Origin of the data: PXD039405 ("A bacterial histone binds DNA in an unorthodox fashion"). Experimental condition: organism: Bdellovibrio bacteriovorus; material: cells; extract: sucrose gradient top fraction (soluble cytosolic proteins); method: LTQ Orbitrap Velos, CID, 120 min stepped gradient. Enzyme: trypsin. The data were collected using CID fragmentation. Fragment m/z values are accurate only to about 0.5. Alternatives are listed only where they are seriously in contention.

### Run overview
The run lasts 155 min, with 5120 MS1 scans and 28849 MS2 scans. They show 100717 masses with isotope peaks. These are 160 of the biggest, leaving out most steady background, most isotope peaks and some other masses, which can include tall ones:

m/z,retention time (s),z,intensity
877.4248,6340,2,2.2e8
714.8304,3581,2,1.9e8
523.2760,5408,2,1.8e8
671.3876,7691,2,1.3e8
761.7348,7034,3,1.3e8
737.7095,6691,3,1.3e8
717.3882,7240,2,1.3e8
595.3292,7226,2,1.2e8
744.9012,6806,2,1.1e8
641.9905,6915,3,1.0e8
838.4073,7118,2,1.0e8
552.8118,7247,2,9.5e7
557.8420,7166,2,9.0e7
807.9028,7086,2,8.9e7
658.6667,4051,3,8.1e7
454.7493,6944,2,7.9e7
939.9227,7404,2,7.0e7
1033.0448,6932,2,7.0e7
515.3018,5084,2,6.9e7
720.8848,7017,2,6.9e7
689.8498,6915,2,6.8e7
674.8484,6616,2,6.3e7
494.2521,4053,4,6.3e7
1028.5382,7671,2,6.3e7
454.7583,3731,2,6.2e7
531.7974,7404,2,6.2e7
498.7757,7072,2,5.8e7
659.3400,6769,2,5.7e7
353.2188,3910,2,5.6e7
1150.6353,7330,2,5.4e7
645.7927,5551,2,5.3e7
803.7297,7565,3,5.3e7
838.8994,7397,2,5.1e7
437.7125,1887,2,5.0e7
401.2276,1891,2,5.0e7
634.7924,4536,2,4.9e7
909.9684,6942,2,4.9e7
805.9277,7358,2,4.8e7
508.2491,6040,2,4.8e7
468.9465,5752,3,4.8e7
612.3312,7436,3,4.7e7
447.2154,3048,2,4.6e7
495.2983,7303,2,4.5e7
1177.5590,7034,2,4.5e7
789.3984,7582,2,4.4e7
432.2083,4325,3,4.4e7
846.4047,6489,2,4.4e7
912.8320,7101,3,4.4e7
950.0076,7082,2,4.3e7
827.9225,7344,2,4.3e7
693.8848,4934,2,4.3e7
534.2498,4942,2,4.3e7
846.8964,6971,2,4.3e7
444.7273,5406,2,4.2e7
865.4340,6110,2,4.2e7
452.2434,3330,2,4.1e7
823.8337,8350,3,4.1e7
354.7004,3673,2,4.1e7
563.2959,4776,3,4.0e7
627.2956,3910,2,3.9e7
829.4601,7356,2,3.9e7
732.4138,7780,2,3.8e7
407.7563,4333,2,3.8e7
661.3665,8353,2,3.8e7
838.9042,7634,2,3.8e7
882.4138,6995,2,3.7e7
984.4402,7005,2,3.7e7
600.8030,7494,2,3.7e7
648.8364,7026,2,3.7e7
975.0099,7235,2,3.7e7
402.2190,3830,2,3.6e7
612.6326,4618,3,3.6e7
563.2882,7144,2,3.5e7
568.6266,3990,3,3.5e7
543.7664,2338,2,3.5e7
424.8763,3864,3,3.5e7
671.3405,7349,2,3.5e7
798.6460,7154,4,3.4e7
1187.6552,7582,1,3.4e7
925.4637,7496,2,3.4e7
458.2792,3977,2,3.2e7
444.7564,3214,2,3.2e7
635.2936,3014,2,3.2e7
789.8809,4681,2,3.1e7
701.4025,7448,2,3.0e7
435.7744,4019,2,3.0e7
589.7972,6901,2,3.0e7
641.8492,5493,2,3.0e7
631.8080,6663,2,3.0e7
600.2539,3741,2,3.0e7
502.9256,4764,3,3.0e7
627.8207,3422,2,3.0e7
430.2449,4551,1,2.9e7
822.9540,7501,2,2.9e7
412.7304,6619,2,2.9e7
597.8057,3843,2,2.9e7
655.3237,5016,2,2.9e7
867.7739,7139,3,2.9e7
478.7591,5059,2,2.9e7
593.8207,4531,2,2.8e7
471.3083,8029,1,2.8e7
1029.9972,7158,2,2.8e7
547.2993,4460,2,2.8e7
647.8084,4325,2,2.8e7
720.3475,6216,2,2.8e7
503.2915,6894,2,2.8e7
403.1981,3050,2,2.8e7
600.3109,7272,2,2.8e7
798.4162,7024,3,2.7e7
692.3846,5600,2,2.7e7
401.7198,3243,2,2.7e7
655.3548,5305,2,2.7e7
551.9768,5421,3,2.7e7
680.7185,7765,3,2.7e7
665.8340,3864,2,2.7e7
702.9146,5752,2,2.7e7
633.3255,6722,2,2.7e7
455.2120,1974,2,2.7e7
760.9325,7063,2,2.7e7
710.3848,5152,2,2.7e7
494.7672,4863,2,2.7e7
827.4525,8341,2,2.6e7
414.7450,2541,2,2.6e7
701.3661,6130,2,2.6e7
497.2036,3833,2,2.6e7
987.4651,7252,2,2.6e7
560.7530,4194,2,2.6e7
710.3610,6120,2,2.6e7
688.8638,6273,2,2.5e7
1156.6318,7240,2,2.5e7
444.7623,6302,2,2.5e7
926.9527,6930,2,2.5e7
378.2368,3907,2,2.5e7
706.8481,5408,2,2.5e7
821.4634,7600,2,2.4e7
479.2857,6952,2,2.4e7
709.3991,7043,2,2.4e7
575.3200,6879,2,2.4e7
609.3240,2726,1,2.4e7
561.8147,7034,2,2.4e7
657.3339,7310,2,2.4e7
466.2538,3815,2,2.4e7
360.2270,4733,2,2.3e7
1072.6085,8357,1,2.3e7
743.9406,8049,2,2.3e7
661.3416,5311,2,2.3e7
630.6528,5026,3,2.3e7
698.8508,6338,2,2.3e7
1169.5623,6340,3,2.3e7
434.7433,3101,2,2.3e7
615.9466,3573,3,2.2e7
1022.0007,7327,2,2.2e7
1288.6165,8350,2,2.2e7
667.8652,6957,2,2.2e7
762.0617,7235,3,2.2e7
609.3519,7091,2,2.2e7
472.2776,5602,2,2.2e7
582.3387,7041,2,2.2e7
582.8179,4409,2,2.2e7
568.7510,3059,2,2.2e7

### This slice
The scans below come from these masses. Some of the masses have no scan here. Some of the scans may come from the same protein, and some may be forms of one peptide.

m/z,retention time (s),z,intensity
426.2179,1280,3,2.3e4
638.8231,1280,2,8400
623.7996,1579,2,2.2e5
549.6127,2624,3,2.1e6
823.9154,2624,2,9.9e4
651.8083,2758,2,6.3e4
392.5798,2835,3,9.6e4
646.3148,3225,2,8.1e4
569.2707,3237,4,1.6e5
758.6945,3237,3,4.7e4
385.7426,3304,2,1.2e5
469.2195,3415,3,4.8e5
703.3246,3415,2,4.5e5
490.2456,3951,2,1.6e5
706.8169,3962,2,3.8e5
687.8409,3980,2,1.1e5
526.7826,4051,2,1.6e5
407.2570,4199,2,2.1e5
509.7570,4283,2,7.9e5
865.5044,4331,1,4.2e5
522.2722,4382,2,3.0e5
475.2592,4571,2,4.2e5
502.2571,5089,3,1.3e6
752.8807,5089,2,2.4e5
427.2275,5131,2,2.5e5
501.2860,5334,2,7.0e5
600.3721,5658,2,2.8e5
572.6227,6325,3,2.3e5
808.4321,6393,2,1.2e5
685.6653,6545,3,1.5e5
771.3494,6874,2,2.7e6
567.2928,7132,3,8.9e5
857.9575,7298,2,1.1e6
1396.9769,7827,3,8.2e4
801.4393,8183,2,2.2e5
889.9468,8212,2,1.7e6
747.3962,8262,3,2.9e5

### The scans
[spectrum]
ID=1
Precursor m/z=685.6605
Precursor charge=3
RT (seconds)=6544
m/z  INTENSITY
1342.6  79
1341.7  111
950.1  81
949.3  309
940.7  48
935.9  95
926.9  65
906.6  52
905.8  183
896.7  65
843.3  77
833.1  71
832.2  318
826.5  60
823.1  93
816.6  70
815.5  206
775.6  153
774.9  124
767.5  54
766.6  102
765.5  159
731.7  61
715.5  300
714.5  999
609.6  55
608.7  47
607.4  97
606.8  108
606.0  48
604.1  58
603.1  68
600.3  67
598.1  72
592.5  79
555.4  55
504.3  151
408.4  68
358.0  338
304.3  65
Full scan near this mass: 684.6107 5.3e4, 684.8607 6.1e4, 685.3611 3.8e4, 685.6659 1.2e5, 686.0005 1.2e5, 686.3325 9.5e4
Suggested sequence: ASSFNSDFRDLTPIAEER [good]
Peak labels:
- y2, 304.3
- y6++, 358.0
- y7++, 408.4
- y4, 504.3
- y6, 714.5
- y6 13C, 715.5
- y12++, 731.7
- y13++, 774.9
- y7, 815.5
- y7 13C, 816.6
- y14-H2O++, 823.1
- y14++, 832.2
- y15-H2O++, 896.7
- y15++, 905.8
- y16++, 949.3
- b12, 1341.7
- b12 13C, 1342.6

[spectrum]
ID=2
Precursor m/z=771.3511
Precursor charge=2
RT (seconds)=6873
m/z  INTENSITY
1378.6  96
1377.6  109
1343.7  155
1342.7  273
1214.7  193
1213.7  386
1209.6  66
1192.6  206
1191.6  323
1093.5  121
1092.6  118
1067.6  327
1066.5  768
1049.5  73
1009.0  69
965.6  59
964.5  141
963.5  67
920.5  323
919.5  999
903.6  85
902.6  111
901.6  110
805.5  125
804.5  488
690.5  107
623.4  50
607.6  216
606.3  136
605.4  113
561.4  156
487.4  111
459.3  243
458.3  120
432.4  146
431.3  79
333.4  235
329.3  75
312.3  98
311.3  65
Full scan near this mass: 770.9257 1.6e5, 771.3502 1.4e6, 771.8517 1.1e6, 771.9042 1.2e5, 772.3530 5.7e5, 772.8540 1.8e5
Suggested sequence: QAEFFDNEEVWK [firm]
Peak labels:
- b3-H2O, 311.3
- b3-NH3, 312.3
- b3, 329.3
- y2, 333.4
- y3, 432.4
- b4-H2O, 458.3
- b4-NH3, 459.3
- y4, 561.4
- b5-H2O, 605.4
- b5-NH3, 606.3
- y9++, 607.6
- b5, 623.4
- y5, 690.5
- y6, 804.5
- y6 13C, 805.5
- y7-H2O, 901.6
- y7-NH3, 902.6
- y7, 919.5
- y7 13C, 920.5
- b8-H2O, 963.5
- b8-NH3, 964.5
- b8-NH3 13C, 965.6
- y8-NH3, 1049.5
- y8, 1066.5
- y8 13C, 1067.6
- b9-H2O, 1092.6
- b9-NH3, 1093.5
- b10-H2O, 1191.6
- b10, 1209.6
- y9, 1213.7
- y9 13C, 1214.7
- y10, 1342.7
- y10 13C, 1343.7
- b11-H2O, 1377.6

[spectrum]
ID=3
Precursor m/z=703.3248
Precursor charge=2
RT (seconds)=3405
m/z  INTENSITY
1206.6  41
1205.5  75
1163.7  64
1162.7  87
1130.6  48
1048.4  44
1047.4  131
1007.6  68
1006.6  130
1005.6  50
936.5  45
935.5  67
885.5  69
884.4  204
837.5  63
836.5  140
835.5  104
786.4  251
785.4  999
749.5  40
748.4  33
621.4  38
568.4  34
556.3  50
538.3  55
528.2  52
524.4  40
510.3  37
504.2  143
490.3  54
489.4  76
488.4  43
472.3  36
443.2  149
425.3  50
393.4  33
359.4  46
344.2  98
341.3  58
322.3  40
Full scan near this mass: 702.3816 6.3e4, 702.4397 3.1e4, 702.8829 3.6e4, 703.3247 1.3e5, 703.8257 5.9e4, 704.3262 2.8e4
Suggested sequence: SISAYVPC[Carbamidomethyl]HDEK [firm]
Peak labels:
- b4-H2O, 341.3
- y6++, 393.4
- b5-H2O, 504.2
- y4-H2O, 510.3
- y8++, 524.4
- y4, 528.2
- b6, 621.4
- y6, 785.4
- y6 13C, 786.4
- y7, 884.4
- y7 13C, 885.5
- y8, 1047.4
- y8 13C, 1048.4
- b10, 1130.6
- y10, 1205.5
- y10 13C, 1206.6

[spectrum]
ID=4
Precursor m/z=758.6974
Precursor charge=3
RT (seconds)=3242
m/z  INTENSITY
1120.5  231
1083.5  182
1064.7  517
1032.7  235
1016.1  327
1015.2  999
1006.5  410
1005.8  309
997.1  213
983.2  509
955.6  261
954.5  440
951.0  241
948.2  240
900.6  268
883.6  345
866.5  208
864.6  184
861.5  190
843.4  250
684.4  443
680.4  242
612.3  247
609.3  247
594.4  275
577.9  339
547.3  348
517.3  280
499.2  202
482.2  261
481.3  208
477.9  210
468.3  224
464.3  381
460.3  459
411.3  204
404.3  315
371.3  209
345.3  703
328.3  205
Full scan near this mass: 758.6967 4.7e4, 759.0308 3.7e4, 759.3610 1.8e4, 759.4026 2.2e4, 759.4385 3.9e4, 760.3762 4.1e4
Suggested sequence: EM[Oxidation]TRVEVGSDAEAQAHATEVK [firm]
Peak labels:
- y9++, 477.9
- b4-NH3, 517.3
- y5, 547.3
- y11++, 577.9
- y6, 684.4
- b7-H2O, 843.4
- b7, 861.5
- b16++, 864.6
- y8-NH3, 866.5
- y8, 883.6
- y9, 954.5
- y9 13C, 955.6
- b19++, 1015.2
- b20++, 1064.7
- y10, 1083.5
- b10, 1120.5

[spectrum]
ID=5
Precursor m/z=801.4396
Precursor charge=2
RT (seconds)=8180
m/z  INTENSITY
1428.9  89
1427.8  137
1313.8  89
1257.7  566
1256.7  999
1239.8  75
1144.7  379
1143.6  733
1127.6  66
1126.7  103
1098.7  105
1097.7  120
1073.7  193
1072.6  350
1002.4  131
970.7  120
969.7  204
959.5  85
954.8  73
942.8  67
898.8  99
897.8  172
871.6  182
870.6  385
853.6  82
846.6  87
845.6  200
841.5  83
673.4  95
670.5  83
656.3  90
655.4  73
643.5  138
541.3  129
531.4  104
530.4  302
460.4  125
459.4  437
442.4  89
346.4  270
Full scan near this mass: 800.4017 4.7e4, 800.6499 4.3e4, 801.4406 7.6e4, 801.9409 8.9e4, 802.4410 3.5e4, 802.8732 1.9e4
Suggested sequence: DIEFQVLNLALGNR [firm]
Peak labels:
- y3, 346.4
- y4-NH3, 442.4
- y4, 459.4
- y4 13C, 460.4
- y5, 530.4
- y5 13C, 531.4
- y6, 643.5
- b7, 845.6
- b7 13C, 846.6
- y8-NH3, 853.6
- y8, 870.6
- y8 13C, 871.6
- b8-NH3, 942.8
- b8, 959.5
- y9, 969.7
- y9 13C, 970.7
- b9, 1072.6
- b9 13C, 1073.7
- y10, 1097.7
- y10 13C, 1098.7
- b10-NH3, 1126.7
- b10-NH3 13C, 1127.6
- b10, 1143.6
- b10 13C, 1144.7
- b11-NH3, 1239.8
- b11, 1256.7
- b11 13C, 1257.7
- b12, 1313.8
- b13, 1427.8
- b13 13C, 1428.9

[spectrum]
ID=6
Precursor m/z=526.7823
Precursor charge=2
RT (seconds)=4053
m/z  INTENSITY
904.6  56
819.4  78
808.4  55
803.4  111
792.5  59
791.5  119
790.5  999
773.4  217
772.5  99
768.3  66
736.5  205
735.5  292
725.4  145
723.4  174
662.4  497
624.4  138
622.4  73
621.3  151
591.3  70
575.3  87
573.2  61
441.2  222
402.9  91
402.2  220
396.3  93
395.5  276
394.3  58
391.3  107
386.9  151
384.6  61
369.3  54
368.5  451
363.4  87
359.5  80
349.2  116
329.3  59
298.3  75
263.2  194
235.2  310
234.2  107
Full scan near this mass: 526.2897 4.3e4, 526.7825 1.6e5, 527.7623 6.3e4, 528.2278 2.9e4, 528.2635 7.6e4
Suggested sequence: YVQSLIDSK [firm]
Peak labels:
- y2, 234.2
- a2, 235.2
- b2, 263.2
- y3, 349.2
- y7-H2O++, 386.9
- b3, 391.3
- b5-H2O, 573.2
- y5, 575.3
- b5, 591.3
- y6, 662.4
- y7-H2O, 772.5
- y7-NH3, 773.4
- y7, 790.5
- y7 13C, 791.5
- b7, 819.4

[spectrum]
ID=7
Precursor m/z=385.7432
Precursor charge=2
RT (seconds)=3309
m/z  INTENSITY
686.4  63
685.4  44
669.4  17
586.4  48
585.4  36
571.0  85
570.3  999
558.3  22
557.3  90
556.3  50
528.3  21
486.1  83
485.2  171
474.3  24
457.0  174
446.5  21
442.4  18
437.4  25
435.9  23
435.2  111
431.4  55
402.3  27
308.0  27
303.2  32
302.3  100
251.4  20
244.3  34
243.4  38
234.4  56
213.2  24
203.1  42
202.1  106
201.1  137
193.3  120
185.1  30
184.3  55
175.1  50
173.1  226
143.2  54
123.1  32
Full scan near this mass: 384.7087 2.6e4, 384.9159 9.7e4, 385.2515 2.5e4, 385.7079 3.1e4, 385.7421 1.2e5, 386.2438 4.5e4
Suggested sequence: TVLNVPK [tentative]
Peak labels:
- a2, 173.1
- b2, 201.1
- y4, 457.0
- y5, 570.3
- y6, 669.4

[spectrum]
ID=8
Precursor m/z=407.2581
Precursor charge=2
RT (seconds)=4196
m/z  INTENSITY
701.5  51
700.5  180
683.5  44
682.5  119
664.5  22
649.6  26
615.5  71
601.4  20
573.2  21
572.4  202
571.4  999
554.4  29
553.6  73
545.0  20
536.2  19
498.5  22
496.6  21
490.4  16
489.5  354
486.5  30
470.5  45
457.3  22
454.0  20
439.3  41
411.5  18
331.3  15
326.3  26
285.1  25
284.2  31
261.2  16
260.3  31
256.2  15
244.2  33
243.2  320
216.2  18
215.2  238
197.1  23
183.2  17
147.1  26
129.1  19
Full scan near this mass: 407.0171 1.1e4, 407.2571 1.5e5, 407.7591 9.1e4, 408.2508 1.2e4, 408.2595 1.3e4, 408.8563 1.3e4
Suggested sequence: IETIPLK [firm]
Peak labels:
- y1, 147.1
- a2, 215.2
- b2, 243.2
- y2, 260.3
- b3-H2O, 326.3
- b4-H2O, 439.3
- b4, 457.3
- y4, 470.5
- y5, 571.4
- y5 13C, 572.4
- b6-H2O, 649.6
- y6-H2O, 682.5
- y6, 700.5
- y6 13C, 701.5

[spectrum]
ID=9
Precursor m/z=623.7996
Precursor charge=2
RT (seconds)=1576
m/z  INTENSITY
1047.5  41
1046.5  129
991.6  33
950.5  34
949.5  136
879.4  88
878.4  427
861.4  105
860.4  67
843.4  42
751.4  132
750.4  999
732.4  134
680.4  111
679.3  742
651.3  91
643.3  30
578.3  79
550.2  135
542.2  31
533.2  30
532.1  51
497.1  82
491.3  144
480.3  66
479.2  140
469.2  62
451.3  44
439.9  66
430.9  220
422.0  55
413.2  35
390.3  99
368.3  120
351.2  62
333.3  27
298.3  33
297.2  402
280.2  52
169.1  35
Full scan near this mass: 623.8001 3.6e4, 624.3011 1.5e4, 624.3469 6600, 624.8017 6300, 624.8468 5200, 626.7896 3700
Suggested sequence: EAPAQATSTGGEK [firm]
Peak labels:
- b3-H2O, 280.2
- y3, 333.3
- b4-H2O, 351.2
- y4, 390.3
- y9-H2O++, 430.9
- y9++, 439.9
- a5, 469.2
- b5-H2O, 479.2
- y5, 491.3
- b5, 497.1
- b6-H2O or y12-H2O++, 550.2
- y6, 578.3
- b7-H2O, 651.3
- y7, 679.3
- y7 13C, 680.4
- y8-H2O, 732.4
- y8, 750.4
- y8 13C, 751.4
- y9-H2O, 860.4
- y9-NH3, 861.4
- y9, 878.4
- y9 13C, 879.4
- y10, 949.5
- y10 13C, 950.5
- y11, 1046.5
- y11 13C, 1047.5

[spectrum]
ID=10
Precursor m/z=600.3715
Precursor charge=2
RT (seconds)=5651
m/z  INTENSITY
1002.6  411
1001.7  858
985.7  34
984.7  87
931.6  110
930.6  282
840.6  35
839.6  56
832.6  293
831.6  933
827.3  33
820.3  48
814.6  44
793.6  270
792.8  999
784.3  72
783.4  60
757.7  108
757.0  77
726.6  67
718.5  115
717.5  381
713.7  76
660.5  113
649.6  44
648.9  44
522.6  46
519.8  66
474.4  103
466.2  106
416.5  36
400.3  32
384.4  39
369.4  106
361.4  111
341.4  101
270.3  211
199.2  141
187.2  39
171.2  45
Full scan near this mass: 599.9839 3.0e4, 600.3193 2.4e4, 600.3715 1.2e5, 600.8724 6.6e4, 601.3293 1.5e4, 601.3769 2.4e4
Suggested sequence: VVAVNGSVLTIK [firm]
Peak labels:
- a2, 171.2
- b2, 199.2
- b3, 270.3
- a4, 341.4
- y3, 361.4
- b4, 369.4
- y8++, 416.5
- y9++ or b5-NH3, 466.2
- y4, 474.4
- y6, 660.5
- y7, 717.5
- y7 13C, 718.5
- b8, 726.6
- y8-NH3, 814.6
- y8, 831.6
- y8 13C, 832.6
- b9, 839.6
- b9 13C, 840.6
- y9, 930.6
- y9 13C, 931.6
- y10-NH3, 984.7
- y10-NH3 13C, 985.7
- y10, 1001.7
- y10 13C, 1002.6

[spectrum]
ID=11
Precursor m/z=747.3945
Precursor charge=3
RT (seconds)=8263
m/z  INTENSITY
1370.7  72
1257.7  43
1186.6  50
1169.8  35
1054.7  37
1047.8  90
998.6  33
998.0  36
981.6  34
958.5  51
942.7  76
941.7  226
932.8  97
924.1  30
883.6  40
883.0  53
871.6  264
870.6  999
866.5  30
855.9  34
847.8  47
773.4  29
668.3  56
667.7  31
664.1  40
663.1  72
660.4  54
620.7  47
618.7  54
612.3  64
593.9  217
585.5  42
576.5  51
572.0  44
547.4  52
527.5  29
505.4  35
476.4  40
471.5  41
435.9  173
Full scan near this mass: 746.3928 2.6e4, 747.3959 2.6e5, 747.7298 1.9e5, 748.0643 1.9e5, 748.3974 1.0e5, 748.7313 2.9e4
Suggested sequence: VDHNSEFELDLAPLLAVMVK [firm]
Peak labels:
- y8++, 435.9
- y4, 476.4
- y5, 547.4
- y11-H2O++, 576.5
- b10++, 593.9
- y6, 660.4
- y8, 870.6
- y8 13C, 871.6
- b16++, 883.0
- b17++, 932.8
- y9, 941.7
- y9 13C, 942.7
- b8, 958.5
- b19++, 1047.8
- y10, 1054.7
- y11, 1169.8
- b10, 1186.6
- b12, 1370.7

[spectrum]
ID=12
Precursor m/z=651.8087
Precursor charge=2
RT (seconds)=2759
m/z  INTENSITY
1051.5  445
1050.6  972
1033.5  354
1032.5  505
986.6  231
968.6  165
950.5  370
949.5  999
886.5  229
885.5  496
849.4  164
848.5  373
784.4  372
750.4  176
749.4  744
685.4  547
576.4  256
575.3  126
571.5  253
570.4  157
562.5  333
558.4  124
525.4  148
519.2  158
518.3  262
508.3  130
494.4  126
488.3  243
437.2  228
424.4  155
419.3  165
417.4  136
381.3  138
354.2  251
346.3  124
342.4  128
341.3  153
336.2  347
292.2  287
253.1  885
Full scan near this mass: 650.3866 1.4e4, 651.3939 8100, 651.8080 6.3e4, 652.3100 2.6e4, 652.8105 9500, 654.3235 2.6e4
Suggested sequence: DHTTVM[Oxidation]NALER [firm]
Peak labels:
- b2, 253.1
- b3-H2O, 336.2
- b3, 354.2
- y3, 417.4
- b4-H2O, 437.2
- y4, 488.3
- y6, 749.4
- y6 13C, 750.4
- y7, 848.5
- y7 13C, 849.4
- y8, 949.5
- y8 13C, 950.5
- y9, 1050.6
- y9 13C, 1051.5

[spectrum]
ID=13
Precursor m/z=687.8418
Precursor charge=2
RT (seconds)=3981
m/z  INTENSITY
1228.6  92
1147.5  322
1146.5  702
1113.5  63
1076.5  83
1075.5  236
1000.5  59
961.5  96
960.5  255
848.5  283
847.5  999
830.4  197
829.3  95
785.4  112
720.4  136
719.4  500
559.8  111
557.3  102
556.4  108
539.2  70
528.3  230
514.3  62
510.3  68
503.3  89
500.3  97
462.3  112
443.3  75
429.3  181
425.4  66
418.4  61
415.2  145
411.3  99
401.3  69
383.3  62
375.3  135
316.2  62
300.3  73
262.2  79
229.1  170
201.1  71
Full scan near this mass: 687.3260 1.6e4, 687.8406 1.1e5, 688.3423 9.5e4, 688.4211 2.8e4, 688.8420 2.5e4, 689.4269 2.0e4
Suggested sequence: VEADIQESQLDK [firm]
Peak labels:
- a2, 201.1
- b2, 229.1
- y2, 262.2
- b3, 300.3
- y3, 375.3
- b4, 415.2
- a5, 500.3
- y4, 503.3
- b5-H2O, 510.3
- b5, 528.3
- y6, 719.4
- y6 13C, 720.4
- b7, 785.4
- y7-H2O, 829.3
- y7-NH3, 830.4
- y7, 847.5
- y7 13C, 848.5
- y8, 960.5
- y8 13C, 961.5
- b9, 1000.5
- y9, 1075.5
- y9 13C, 1076.5
- b10, 1113.5
- y10, 1146.5
- y10 13C, 1147.5
- b11, 1228.6

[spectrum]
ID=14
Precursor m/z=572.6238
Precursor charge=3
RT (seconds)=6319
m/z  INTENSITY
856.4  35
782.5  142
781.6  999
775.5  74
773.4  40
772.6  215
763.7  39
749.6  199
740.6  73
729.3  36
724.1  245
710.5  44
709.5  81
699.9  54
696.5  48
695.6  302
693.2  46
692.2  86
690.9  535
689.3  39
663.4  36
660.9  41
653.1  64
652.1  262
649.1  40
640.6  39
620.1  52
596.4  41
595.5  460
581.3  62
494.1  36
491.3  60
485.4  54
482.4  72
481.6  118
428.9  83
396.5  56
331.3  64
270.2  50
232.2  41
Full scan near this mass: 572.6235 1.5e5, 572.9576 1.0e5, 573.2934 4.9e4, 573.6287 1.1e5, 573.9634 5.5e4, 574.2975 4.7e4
Suggested sequence: GPN[Deamidated]GSLYGLM[Oxidation]QLHVGR [good]
Peak labels:
- y2, 232.2
- b3, 270.2
- y3, 331.3
- y7++, 428.9
- y8++, 485.4
- y5, 581.3
- y10++, 595.5
- y11++, 652.1
- y12++, 695.6
- y6, 709.5
- y6 13C, 710.5
- y13++, 724.1
- y14-H2O++, 772.6
- y14++, 781.6
- y7, 856.4

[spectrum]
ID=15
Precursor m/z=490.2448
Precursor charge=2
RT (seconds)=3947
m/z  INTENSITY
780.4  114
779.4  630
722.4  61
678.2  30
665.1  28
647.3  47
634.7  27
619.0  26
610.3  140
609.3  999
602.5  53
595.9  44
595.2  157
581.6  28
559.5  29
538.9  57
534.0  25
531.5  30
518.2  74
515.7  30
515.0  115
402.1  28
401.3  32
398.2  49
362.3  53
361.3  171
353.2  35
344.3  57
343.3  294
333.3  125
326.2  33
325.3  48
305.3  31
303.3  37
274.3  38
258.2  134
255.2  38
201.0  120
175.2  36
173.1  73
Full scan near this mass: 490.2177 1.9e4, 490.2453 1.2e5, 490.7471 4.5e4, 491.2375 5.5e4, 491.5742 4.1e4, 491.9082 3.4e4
Suggested sequence: AEGLFESAR [firm]
Peak labels:
- a2, 173.1
- y1, 175.2
- b2, 201.0
- b3, 258.2
- y5++, 305.3
- y3, 333.3
- a4, 343.3
- b4-H2O, 353.2
- b5, 518.2
- y5, 609.3
- y5 13C, 610.3
- b6, 647.3
- y6, 722.4
- y7, 779.4
- y7 13C, 780.4

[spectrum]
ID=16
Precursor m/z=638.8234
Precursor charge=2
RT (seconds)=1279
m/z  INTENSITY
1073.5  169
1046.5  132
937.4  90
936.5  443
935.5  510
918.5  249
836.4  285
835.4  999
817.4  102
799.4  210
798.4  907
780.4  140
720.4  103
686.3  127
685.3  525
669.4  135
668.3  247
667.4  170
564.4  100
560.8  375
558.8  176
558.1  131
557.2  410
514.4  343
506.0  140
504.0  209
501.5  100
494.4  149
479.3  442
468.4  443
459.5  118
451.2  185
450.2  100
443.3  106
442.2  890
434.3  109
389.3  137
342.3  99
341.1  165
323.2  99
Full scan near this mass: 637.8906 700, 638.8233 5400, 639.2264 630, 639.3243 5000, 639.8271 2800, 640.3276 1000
Suggested sequence: AAAQHIQDTHGK [firm]
Peak labels:
- y3-H2O, 323.2
- y3, 341.1
- y4, 442.2
- y4 13C, 443.3
- a5, 451.2
- y8++, 468.4
- b5, 479.3
- y5, 557.2
- y5 13C, 558.1
- a6, 564.4
- y6-NH3, 668.3
- y6-NH3 13C, 669.4
- y6, 685.3
- y6 13C, 686.3
- b7, 720.4
- y7-H2O, 780.4
- y7, 798.4
- y7 13C, 799.4
- b8-H2O, 817.4
- b8, 835.4
- b8 13C, 836.4
- b9-H2O or y8-NH3, 918.5
- y8, 935.5
- y9-NH3, 1046.5
- b10, 1073.5

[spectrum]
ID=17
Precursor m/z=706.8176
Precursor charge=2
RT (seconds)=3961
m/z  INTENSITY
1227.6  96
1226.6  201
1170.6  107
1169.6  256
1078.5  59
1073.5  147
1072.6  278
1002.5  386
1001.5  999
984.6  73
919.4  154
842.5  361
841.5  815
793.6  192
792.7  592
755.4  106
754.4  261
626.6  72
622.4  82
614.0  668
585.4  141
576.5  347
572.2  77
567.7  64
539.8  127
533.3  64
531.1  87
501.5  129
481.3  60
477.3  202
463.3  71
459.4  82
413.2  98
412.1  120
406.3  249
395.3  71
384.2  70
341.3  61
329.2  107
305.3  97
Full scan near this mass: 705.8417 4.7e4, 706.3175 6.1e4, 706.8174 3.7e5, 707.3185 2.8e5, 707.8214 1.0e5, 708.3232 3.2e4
Suggested sequence: WGPAC[Carbamidomethyl]SNYATGTK [firm]
Peak labels:
- y3, 305.3
- b3, 341.3
- a4, 384.2
- b4-NH3, 395.3
- y4, 406.3
- b4, 412.1
- y5-H2O, 459.4
- y5, 477.3
- y9++, 501.5
- b5, 572.2
- y11-H2O++, 576.5
- y11++, 585.4
- y12++, 614.0
- y6-H2O, 622.4
- y7, 754.4
- y7 13C, 755.4
- y8, 841.5
- y8 13C, 842.5
- b8-NH3, 919.4
- y9-NH3, 984.6
- y9, 1001.5
- y9 13C, 1002.5
- y10, 1072.6
- y10 13C, 1073.5
- y11, 1169.6
- y11 13C, 1170.6
- y12, 1226.6
- y12 13C, 1227.6

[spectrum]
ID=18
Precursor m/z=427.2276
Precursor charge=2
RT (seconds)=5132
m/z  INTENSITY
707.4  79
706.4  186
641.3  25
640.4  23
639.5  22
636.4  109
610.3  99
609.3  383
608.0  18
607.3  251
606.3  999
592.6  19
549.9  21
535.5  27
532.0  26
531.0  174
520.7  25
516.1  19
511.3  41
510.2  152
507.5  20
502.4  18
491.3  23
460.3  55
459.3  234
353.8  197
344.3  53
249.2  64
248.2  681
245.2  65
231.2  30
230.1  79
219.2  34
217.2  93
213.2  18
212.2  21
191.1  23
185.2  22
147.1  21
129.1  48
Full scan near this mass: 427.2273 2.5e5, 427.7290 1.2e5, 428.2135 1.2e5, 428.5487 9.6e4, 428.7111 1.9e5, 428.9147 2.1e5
Suggested sequence: FPVFDTK [firm]
Peak labels:
- y1-H2O, 129.1
- y1, 147.1
- a2, 217.2
- y2-H2O, 230.1
- b2, 245.2
- y2, 248.2
- b3, 344.3
- y6++, 353.8
- b4, 491.3
- y4, 510.2
- y4 13C, 511.3
- b5, 606.3
- b5 13C, 607.3
- y5, 609.3
- y5 13C, 610.3
- y6, 706.4

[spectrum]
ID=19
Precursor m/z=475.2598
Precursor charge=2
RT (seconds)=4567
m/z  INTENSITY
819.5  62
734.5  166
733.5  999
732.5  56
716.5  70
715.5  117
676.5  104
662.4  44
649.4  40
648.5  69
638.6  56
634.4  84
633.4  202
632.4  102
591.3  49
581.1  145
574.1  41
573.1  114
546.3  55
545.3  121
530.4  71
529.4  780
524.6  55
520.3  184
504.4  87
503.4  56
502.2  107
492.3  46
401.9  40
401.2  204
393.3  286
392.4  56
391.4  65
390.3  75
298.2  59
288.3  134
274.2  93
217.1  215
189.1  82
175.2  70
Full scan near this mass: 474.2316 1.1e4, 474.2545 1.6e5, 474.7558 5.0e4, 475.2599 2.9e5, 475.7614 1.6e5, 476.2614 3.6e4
Suggested sequence: SEGFVAAIR [firm]
Peak labels:
- y1, 175.2
- a2, 189.1
- b2, 217.1
- b3, 274.2
- y2, 288.3
- a5, 492.3
- b5-H2O, 502.2
- b5, 520.3
- y5, 529.4
- y5 13C, 530.4
- b6, 591.3
- b7, 662.4
- y6, 676.5
- y7-H2O, 715.5
- y7, 733.5
- y7 13C, 734.5

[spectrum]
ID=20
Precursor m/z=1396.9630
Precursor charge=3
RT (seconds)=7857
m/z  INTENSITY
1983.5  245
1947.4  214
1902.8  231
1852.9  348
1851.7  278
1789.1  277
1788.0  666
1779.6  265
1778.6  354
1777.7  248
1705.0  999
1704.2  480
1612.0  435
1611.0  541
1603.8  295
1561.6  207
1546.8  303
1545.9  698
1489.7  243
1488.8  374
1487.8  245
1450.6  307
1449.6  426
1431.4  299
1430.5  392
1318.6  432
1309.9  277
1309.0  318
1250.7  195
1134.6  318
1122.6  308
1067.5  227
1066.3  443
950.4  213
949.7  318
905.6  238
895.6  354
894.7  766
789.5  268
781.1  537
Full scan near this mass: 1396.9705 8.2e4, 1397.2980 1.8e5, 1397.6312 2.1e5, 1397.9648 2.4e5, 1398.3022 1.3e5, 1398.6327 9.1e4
Suggested sequence: QTASTFFWMDDGADSGDILSQQPIQISDDDDAASLYHK [good]
Peak labels:
- y7, 789.5
- y16++, 894.7
- y19++, 1066.3
- y20++, 1122.6
- y10, 1134.6
- y24++, 1309.0
- y27++, 1430.5
- y13, 1449.6
- y13 13C, 1450.6
- y28++, 1487.8
- y30++, 1611.0
- y31++, 1704.2
- y32++, 1777.7
- y16, 1788.0
- y16 13C, 1789.1

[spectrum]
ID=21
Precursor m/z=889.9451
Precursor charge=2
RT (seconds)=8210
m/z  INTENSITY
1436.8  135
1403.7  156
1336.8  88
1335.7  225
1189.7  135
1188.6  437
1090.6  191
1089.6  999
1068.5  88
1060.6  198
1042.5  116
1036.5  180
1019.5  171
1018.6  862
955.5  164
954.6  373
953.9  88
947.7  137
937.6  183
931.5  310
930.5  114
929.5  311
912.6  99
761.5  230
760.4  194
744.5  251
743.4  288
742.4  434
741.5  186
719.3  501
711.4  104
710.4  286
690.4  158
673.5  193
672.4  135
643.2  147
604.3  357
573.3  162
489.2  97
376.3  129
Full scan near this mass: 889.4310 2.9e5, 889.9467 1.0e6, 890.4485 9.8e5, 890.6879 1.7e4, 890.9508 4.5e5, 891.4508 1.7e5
Suggested sequence: DNLTFVASVIDDINDK [fair]; else DNLTFVASVLDDINDK [speculative]
Peak labels under the best match:
- y3, 376.3
- y4, 489.2
- b5-H2O, 573.3
- y5, 604.3
- b6-H2O, 672.4
- b6-NH3, 673.5
- b6, 690.4
- y6, 719.3
- b7, 761.5
- b9-H2O, 929.5
- y8, 931.5
- y9, 1018.6
- y9 13C, 1019.5
- b10-H2O, 1042.5
- b10, 1060.6
- y10, 1089.6
- y10 13C, 1090.6
- y11, 1188.6
- y11 13C, 1189.7
- y12, 1335.7
- y12 13C, 1336.8
- b13, 1403.7
- y13, 1436.8

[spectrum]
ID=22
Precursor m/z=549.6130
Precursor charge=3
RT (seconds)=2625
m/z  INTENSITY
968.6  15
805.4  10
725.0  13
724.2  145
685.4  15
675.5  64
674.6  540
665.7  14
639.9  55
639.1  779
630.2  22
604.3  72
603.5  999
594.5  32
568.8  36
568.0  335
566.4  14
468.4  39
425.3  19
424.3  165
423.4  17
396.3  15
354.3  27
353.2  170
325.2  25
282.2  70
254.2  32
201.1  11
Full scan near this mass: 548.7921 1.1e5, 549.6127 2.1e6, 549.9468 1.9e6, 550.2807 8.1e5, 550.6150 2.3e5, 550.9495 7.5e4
Suggested sequence: EAVAAAAQHIQDTHGK [firm]
Peak labels:
- b2, 201.1
- b3-H2O, 282.2
- b4-H2O, 353.2
- b4-H2O 13C, 354.3
- b5-H2O or y4-H2O, 424.3
- y8++, 468.4
- y10++, 568.0
- y11++ or b12++, 603.5
- y12++, 639.1
- y13++, 674.6
- y14++, 724.2

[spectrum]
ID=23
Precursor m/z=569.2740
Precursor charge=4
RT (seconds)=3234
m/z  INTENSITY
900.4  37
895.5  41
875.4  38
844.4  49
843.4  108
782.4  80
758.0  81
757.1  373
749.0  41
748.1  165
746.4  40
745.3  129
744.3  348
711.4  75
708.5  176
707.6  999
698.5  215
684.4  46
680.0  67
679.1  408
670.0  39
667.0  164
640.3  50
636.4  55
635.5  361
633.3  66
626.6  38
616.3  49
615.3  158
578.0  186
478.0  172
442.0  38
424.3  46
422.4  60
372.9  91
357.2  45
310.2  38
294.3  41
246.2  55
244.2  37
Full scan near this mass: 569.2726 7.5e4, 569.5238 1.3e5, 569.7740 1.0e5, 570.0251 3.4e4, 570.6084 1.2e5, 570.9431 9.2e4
Same neutral mass as scan 4, in a different charge state and at about the same time. The peaks in common include scan 4's y6, y9++ and y11++.
Suggested sequence: EM[Oxidation]TRVEVGSDAEAQAHATEVK [firm]
Peak labels:
- y2, 246.2
- y3-H2O, 357.2
- y9++, 478.0
- y11++, 578.0
- b5-H2O, 615.3
- b5, 633.3
- y12++, 635.5
- y19+++, 667.0
- y13++, 679.1
- y6, 684.4
- y14-H2O++, 698.5
- y14++, 707.6
- b6-H2O, 744.3
- y15-H2O++, 748.1
- y15++, 757.1
- b7-H2O, 843.4

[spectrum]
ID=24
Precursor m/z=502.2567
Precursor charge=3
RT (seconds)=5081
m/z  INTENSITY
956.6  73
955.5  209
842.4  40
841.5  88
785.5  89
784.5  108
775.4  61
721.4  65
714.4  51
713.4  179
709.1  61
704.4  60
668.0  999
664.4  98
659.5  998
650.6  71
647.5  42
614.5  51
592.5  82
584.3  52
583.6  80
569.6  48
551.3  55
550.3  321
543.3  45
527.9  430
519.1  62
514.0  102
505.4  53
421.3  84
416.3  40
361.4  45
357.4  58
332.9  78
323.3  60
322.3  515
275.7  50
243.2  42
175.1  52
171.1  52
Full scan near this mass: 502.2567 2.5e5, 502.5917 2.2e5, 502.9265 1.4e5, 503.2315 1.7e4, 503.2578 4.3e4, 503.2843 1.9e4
Suggested sequence: AVYHLEAGNVEFR [firm]
Peak labels:
- b2, 171.1
- y1, 175.1
- y4++, 275.7
- y2, 322.3
- y5++, 332.9
- b6++, 357.4
- y6++, 361.4
- b8++, 421.3
- b10++, 527.9
- y4, 550.3
- y4 13C, 551.3
- b5, 584.3
- b11++, 592.5
- y5, 664.4
- y11++, 668.0
- y6-NH3, 704.4
- b6, 713.4
- b6 13C, 714.4
- y6, 721.4
- y7-NH3, 775.4
- b7, 784.5
- b8, 841.5
- b8 13C, 842.4
- b9, 955.5
- b9 13C, 956.6

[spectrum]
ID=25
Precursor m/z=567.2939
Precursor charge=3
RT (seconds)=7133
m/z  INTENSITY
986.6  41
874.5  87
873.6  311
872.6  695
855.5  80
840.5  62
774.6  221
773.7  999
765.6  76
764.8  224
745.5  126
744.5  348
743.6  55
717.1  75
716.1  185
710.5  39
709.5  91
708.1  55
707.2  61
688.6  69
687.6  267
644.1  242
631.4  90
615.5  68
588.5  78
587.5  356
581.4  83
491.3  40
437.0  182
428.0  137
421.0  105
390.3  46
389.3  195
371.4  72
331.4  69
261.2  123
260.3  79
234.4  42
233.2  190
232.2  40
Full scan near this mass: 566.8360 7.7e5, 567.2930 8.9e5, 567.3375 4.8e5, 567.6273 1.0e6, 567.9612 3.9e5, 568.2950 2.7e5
Against scan 14, this peptide measures about 15.99 Da lighter. Recurring here: that scan's y2, y3, y5 and y6. Moved by the same mass, divided by the ion's charge: that scan's y7 to 840.5, y7++ to 421.0, y10++ to 587.5, y11++ to 644.1, y12++ to 687.6.
Suggested sequence: GPN[Deamidated]GSLYGLMQLHVGR [good]
Peak labels:
- y2, 232.2
- y3, 331.4
- y7++, 421.0
- y5, 581.4
- y10++, 587.5
- y11++, 644.1
- y12++, 687.6
- y6, 709.5
- y6 13C, 710.5
- y13++, 716.1
- y14++, 773.7
- y7, 840.5

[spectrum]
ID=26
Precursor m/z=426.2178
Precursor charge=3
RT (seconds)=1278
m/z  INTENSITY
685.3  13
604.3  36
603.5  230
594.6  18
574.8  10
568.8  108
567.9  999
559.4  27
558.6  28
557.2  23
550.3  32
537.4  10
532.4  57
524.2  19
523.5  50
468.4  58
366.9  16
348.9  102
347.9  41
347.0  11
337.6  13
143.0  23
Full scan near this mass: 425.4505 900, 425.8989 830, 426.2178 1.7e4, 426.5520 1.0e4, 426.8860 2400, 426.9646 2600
The same neutral mass as scan 16, at another charge and at about the same time. Recurring here: scan 16's y5, y6 and y8++.
Suggested sequence: AAAQHIQDTHGK [firm]
Peak labels:
- b2, 143.0
- y8++, 468.4
- y9++, 532.4
- y5, 557.2
- y10++, 567.9
- y11++, 603.5
- y6, 685.3

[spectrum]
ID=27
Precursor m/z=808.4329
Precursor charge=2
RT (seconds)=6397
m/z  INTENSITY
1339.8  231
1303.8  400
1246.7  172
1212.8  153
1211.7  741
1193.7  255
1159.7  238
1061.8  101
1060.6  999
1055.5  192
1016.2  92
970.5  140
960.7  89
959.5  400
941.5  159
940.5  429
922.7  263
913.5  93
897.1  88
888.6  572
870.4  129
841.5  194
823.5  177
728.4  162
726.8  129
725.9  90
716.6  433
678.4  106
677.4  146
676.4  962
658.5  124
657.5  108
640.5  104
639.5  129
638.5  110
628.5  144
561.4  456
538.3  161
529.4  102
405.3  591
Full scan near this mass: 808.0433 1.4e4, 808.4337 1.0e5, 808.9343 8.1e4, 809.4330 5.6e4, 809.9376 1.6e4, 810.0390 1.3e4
Suggested sequence: LAQGSVTAIVDGVKEE [firm]
Peak labels:
- y3, 405.3
- b6-H2O, 538.3
- y5, 561.4
- b7-H2O, 639.5
- b7, 657.5
- y6, 676.4
- y6 13C, 677.4
- y14++, 716.6
- b8, 728.4
- b9-H2O, 823.5
- b9, 841.5
- y8, 888.6
- b10-H2O, 922.7
- b10, 940.5
- y9, 959.5
- b11, 1055.5
- y10, 1060.6
- y10 13C, 1061.8
- y11, 1159.7
- b13-H2O, 1193.7
- b13, 1211.7
- b13 13C, 1212.8
- y12, 1246.7
- y13, 1303.8
- b14, 1339.8

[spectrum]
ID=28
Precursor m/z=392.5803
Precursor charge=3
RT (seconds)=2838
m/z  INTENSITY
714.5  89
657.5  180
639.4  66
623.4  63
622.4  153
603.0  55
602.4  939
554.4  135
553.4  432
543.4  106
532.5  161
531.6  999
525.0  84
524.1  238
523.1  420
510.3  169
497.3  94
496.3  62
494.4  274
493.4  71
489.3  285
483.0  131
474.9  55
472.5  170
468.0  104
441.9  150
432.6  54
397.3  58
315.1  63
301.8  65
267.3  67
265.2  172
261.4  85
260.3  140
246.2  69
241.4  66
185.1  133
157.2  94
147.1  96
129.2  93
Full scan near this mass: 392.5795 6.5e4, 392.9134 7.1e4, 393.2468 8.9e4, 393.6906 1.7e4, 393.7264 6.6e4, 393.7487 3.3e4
Suggested sequence: no peptide assigned

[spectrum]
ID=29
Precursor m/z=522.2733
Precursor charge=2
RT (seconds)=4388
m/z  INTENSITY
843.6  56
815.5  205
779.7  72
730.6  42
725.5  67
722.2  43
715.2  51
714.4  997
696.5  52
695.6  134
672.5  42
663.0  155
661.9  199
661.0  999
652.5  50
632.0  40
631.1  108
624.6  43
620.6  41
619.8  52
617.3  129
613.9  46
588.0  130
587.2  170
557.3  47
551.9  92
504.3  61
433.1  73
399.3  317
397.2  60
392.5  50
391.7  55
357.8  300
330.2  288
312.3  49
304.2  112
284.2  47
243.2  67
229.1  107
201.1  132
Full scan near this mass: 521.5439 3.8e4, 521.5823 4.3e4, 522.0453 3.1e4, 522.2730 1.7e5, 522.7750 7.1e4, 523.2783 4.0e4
Compared with scan 1, this peptide measures about 1011.43 Da lighter. Recurring here: that scan's y2, y4, y6, y6++ and y7. Moved by the same mass: scan 1's b12 to 330.2 (b3 here).
Suggested sequence: DLTPIAEER [firm]
Peak labels:
- a2, 201.1
- b2, 229.1
- y2, 304.2
- b3-H2O, 312.3
- b3, 330.2
- y6++, 357.8
- y7-H2O++ or a4, 399.3
- y3, 433.1
- y4, 504.3
- y5, 617.3
- y6, 714.4
- y7, 815.5

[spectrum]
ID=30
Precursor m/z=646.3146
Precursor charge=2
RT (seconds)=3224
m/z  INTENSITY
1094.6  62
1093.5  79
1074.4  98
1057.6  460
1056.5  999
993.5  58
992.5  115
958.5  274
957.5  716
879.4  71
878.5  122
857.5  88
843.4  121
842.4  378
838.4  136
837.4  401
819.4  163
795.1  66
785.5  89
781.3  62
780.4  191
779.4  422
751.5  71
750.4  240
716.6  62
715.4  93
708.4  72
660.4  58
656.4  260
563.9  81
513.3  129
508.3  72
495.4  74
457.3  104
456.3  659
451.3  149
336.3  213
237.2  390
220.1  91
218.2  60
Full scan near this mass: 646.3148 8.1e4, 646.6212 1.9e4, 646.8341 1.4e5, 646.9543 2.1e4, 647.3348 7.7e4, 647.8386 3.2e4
Suggested sequence: TPTNVAM[Oxidation]EVDAK [firm]
Peak labels:
- y2, 218.2
- b5-H2O, 495.4
- b5, 513.3
- y6, 708.4
- y7, 779.4
- y7 13C, 780.4
- b8-H2O, 842.4
- b8-H2O 13C, 843.4
- y8, 878.5
- y8 13C, 879.4
- y9, 992.5
- y9 13C, 993.5
- b10-H2O, 1056.5
- b10-H2O 13C, 1057.6
- b10, 1074.4
- y10, 1093.5
- y10 13C, 1094.6

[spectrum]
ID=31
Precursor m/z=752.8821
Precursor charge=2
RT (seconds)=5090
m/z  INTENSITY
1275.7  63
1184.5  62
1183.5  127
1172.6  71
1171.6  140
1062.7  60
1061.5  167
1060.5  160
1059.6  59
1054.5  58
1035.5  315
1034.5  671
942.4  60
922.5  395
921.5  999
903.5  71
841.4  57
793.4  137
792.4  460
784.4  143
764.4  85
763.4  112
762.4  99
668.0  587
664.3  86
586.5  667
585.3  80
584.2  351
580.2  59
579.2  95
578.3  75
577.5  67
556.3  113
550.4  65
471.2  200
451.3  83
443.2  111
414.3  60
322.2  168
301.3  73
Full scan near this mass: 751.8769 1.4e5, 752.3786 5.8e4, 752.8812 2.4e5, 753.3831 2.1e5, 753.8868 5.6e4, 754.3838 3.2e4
The same neutral mass as scan 24, in a different charge state and at about the same time. Recurring here: that scan's b5, b7, b8, y2, y4, y5 and y11++.
Suggested sequence: AVYHLEAGNVEFR [firm]
Peak labels:
- y2, 322.2
- a4, 443.2
- y3, 451.3
- b4, 471.2
- y4, 550.4
- a5, 556.3
- y10-H2O++, 577.5
- b5, 584.2
- b5 13C, 585.3
- y10++, 586.5
- y5, 664.3
- y11++, 668.0
- b7, 784.4
- y7, 792.4
- y7 13C, 793.4
- b8, 841.4
- y8-H2O, 903.5
- y8, 921.5
- y8 13C, 922.5
- y9, 1034.5
- y9 13C, 1035.5
- b10, 1054.5
- y10, 1171.6
- y10 13C, 1172.6
- b11, 1183.5
- b11 13C, 1184.5

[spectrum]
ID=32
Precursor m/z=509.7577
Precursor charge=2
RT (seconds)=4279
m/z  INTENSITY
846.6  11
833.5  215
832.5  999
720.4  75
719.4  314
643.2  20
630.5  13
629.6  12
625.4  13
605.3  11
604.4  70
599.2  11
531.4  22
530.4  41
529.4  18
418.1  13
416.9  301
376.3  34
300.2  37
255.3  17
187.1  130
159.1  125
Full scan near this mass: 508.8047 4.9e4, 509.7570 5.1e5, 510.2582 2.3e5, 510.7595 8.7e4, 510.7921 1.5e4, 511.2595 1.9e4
Suggested sequence: SVLDDINDK [tentative]; else SVIDDINDK [tentative]
Peak labels under the best match:
- a2, 159.1
- b2, 187.1
- b3, 300.2
- y3, 376.3
- y7++, 416.9
- b5, 530.4
- y5, 604.4
- y5 13C, 605.3
- b6-H2O, 625.4
- y6, 719.4
- y6 13C, 720.4
- y7, 832.5
- y7 13C, 833.5

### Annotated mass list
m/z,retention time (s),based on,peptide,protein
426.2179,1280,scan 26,AAAQHIQDTHGK,carbonic anhydrase (Q6MMA1)
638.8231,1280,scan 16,AAAQHIQDTHGK,carbonic anhydrase (Q6MMA1)
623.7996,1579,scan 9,EAPAQATSTGGEK,carbonic anhydrase (Q6MMA1)
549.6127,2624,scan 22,EAVAAAAQHIQDTHGK,carbonic anhydrase (Q6MMA1)
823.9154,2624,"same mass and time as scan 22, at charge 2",EAVAAAAQHIQDTHGK,carbonic anhydrase (Q6MMA1)
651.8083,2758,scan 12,DHTTVM[Oxidation]NALER,dnaA
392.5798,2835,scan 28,not assigned,-
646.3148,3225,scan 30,TPTNVAM[Oxidation]EVDAK,"TolR-like protein, putative (Q6MMY9)"
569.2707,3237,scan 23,EM[Oxidation]TRVEVGSDAEAQAHATEVK,carbonic anhydrase (Q6MMA1)
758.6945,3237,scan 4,EM[Oxidation]TRVEVGSDAEAQAHATEVK,carbonic anhydrase (Q6MMA1)
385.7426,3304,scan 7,TVLNVPK (only a guess),"Putative formyltransferase (Q6MMF2), if the peptide is right"
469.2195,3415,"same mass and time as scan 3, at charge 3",SISAYVPC[Carbamidomethyl]HDEK,Transglycosylase SLT domain-containing protein (Q6MNM6)
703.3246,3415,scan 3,SISAYVPC[Carbamidomethyl]HDEK,Transglycosylase SLT domain-containing protein (Q6MNM6)
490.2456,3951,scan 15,AEGLFESAR,xseA
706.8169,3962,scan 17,WGPAC[Carbamidomethyl]SNYATGTK,Transglycosylase SLT domain-containing protein (Q6MNM6)
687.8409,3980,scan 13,VEADIQESQLDK,DUF2799 domain-containing protein (Q6MHH7)
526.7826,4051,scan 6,YVQSLIDSK,DUF2799 domain-containing protein (Q6MHH7)
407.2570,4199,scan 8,IETIPLK,"TolR-like protein, putative (Q6MMY9)"
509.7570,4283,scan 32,SVLDDINDK (I or L uncertain),Transglycosylase SLT domain-containing protein (Q6MNM6)
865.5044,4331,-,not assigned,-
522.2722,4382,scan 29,DLTPIAEER,Putative formyltransferase (Q6MMF2)
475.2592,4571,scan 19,SEGFVAAIR,pilP
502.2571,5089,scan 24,AVYHLEAGNVEFR,carbonic anhydrase (Q6MMA1)
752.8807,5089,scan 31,AVYHLEAGNVEFR,carbonic anhydrase (Q6MMA1)
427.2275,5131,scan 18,FPVFDTK,"TolR-like protein, putative (Q6MMY9)"
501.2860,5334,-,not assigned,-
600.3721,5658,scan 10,VVAVNGSVLTIK,Putative formyltransferase (Q6MMF2)
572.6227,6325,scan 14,GPN[Deamidated]GSLYGLM[Oxidation]QLHVGR,Transglycosylase SLT domain-containing protein (Q6MNM6)
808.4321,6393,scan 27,LAQGSVTAIVDGVKEE,xseA
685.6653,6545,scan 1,ASSFNSDFRDLTPIAEER,Putative formyltransferase (Q6MMF2)
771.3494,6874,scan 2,QAEFFDNEEVWK,Transglycosylase SLT domain-containing protein (Q6MNM6)
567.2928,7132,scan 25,GPN[Deamidated]GSLYGLMQLHVGR,Transglycosylase SLT domain-containing protein (Q6MNM6)
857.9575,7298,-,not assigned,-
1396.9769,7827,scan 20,QTASTFFWMDDGADSGDILSQQPIQISDDDDAASLYHK,Putative formyltransferase (Q6MMF2)
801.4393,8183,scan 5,DIEFQVLNLALGNR,capM1
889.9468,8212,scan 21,DNLTFVASVIDDINDK (I or L uncertain),Transglycosylase SLT domain-containing protein (Q6MNM6)
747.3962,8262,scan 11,VDHNSEFELDLAPLLAVMVK,"TolR-like protein, putative (Q6MMY9)"

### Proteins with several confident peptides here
- Scans 1, 10, 20 and 29: 4 peptides of Putative formyltransferase (Bd1681, Q6MMF2). These scans cover residues 35-52, 127-164 and 261-272 of its 295 residues. Scan 7 may belong here too.
- Scans 2, 3, 14, 17, 21, 25 and 32: 6 peptides of Transglycosylase SLT domain-containing protein (Bd1220, Q6MNM6). These scans cover residues 47-62, 65-77, 145-160, 222-233 and 239-250 of its 265 residues.
- Scans 4, 9, 16, 22, 23, 24, 26 and 31: 5 peptides of carbonic anhydrase (Bd1735, Q6MMA1). These scans cover residues 90-139 and 284-296 of its 296 residues.
- Scans 6 and 13: 2 peptides of DUF2799 domain-containing protein (Bd3567, Q6MHH7). These scans cover residues 59-70 and 158-166 of its 272 residues.
- Scans 8, 11, 18 and 30: 4 peptides of TolR-like protein, putative (Bd1480, Q6MMY9). These scans cover residues 13-32, 69-80, 95-101 and 157-163 of its 185 residues.
- Scans 15 and 27: 2 peptides of Exodeoxyribonuclease 7 large subunit (xseA, Q6MR97). These scans cover residues 148-156 and 453-468 of its 468 residues.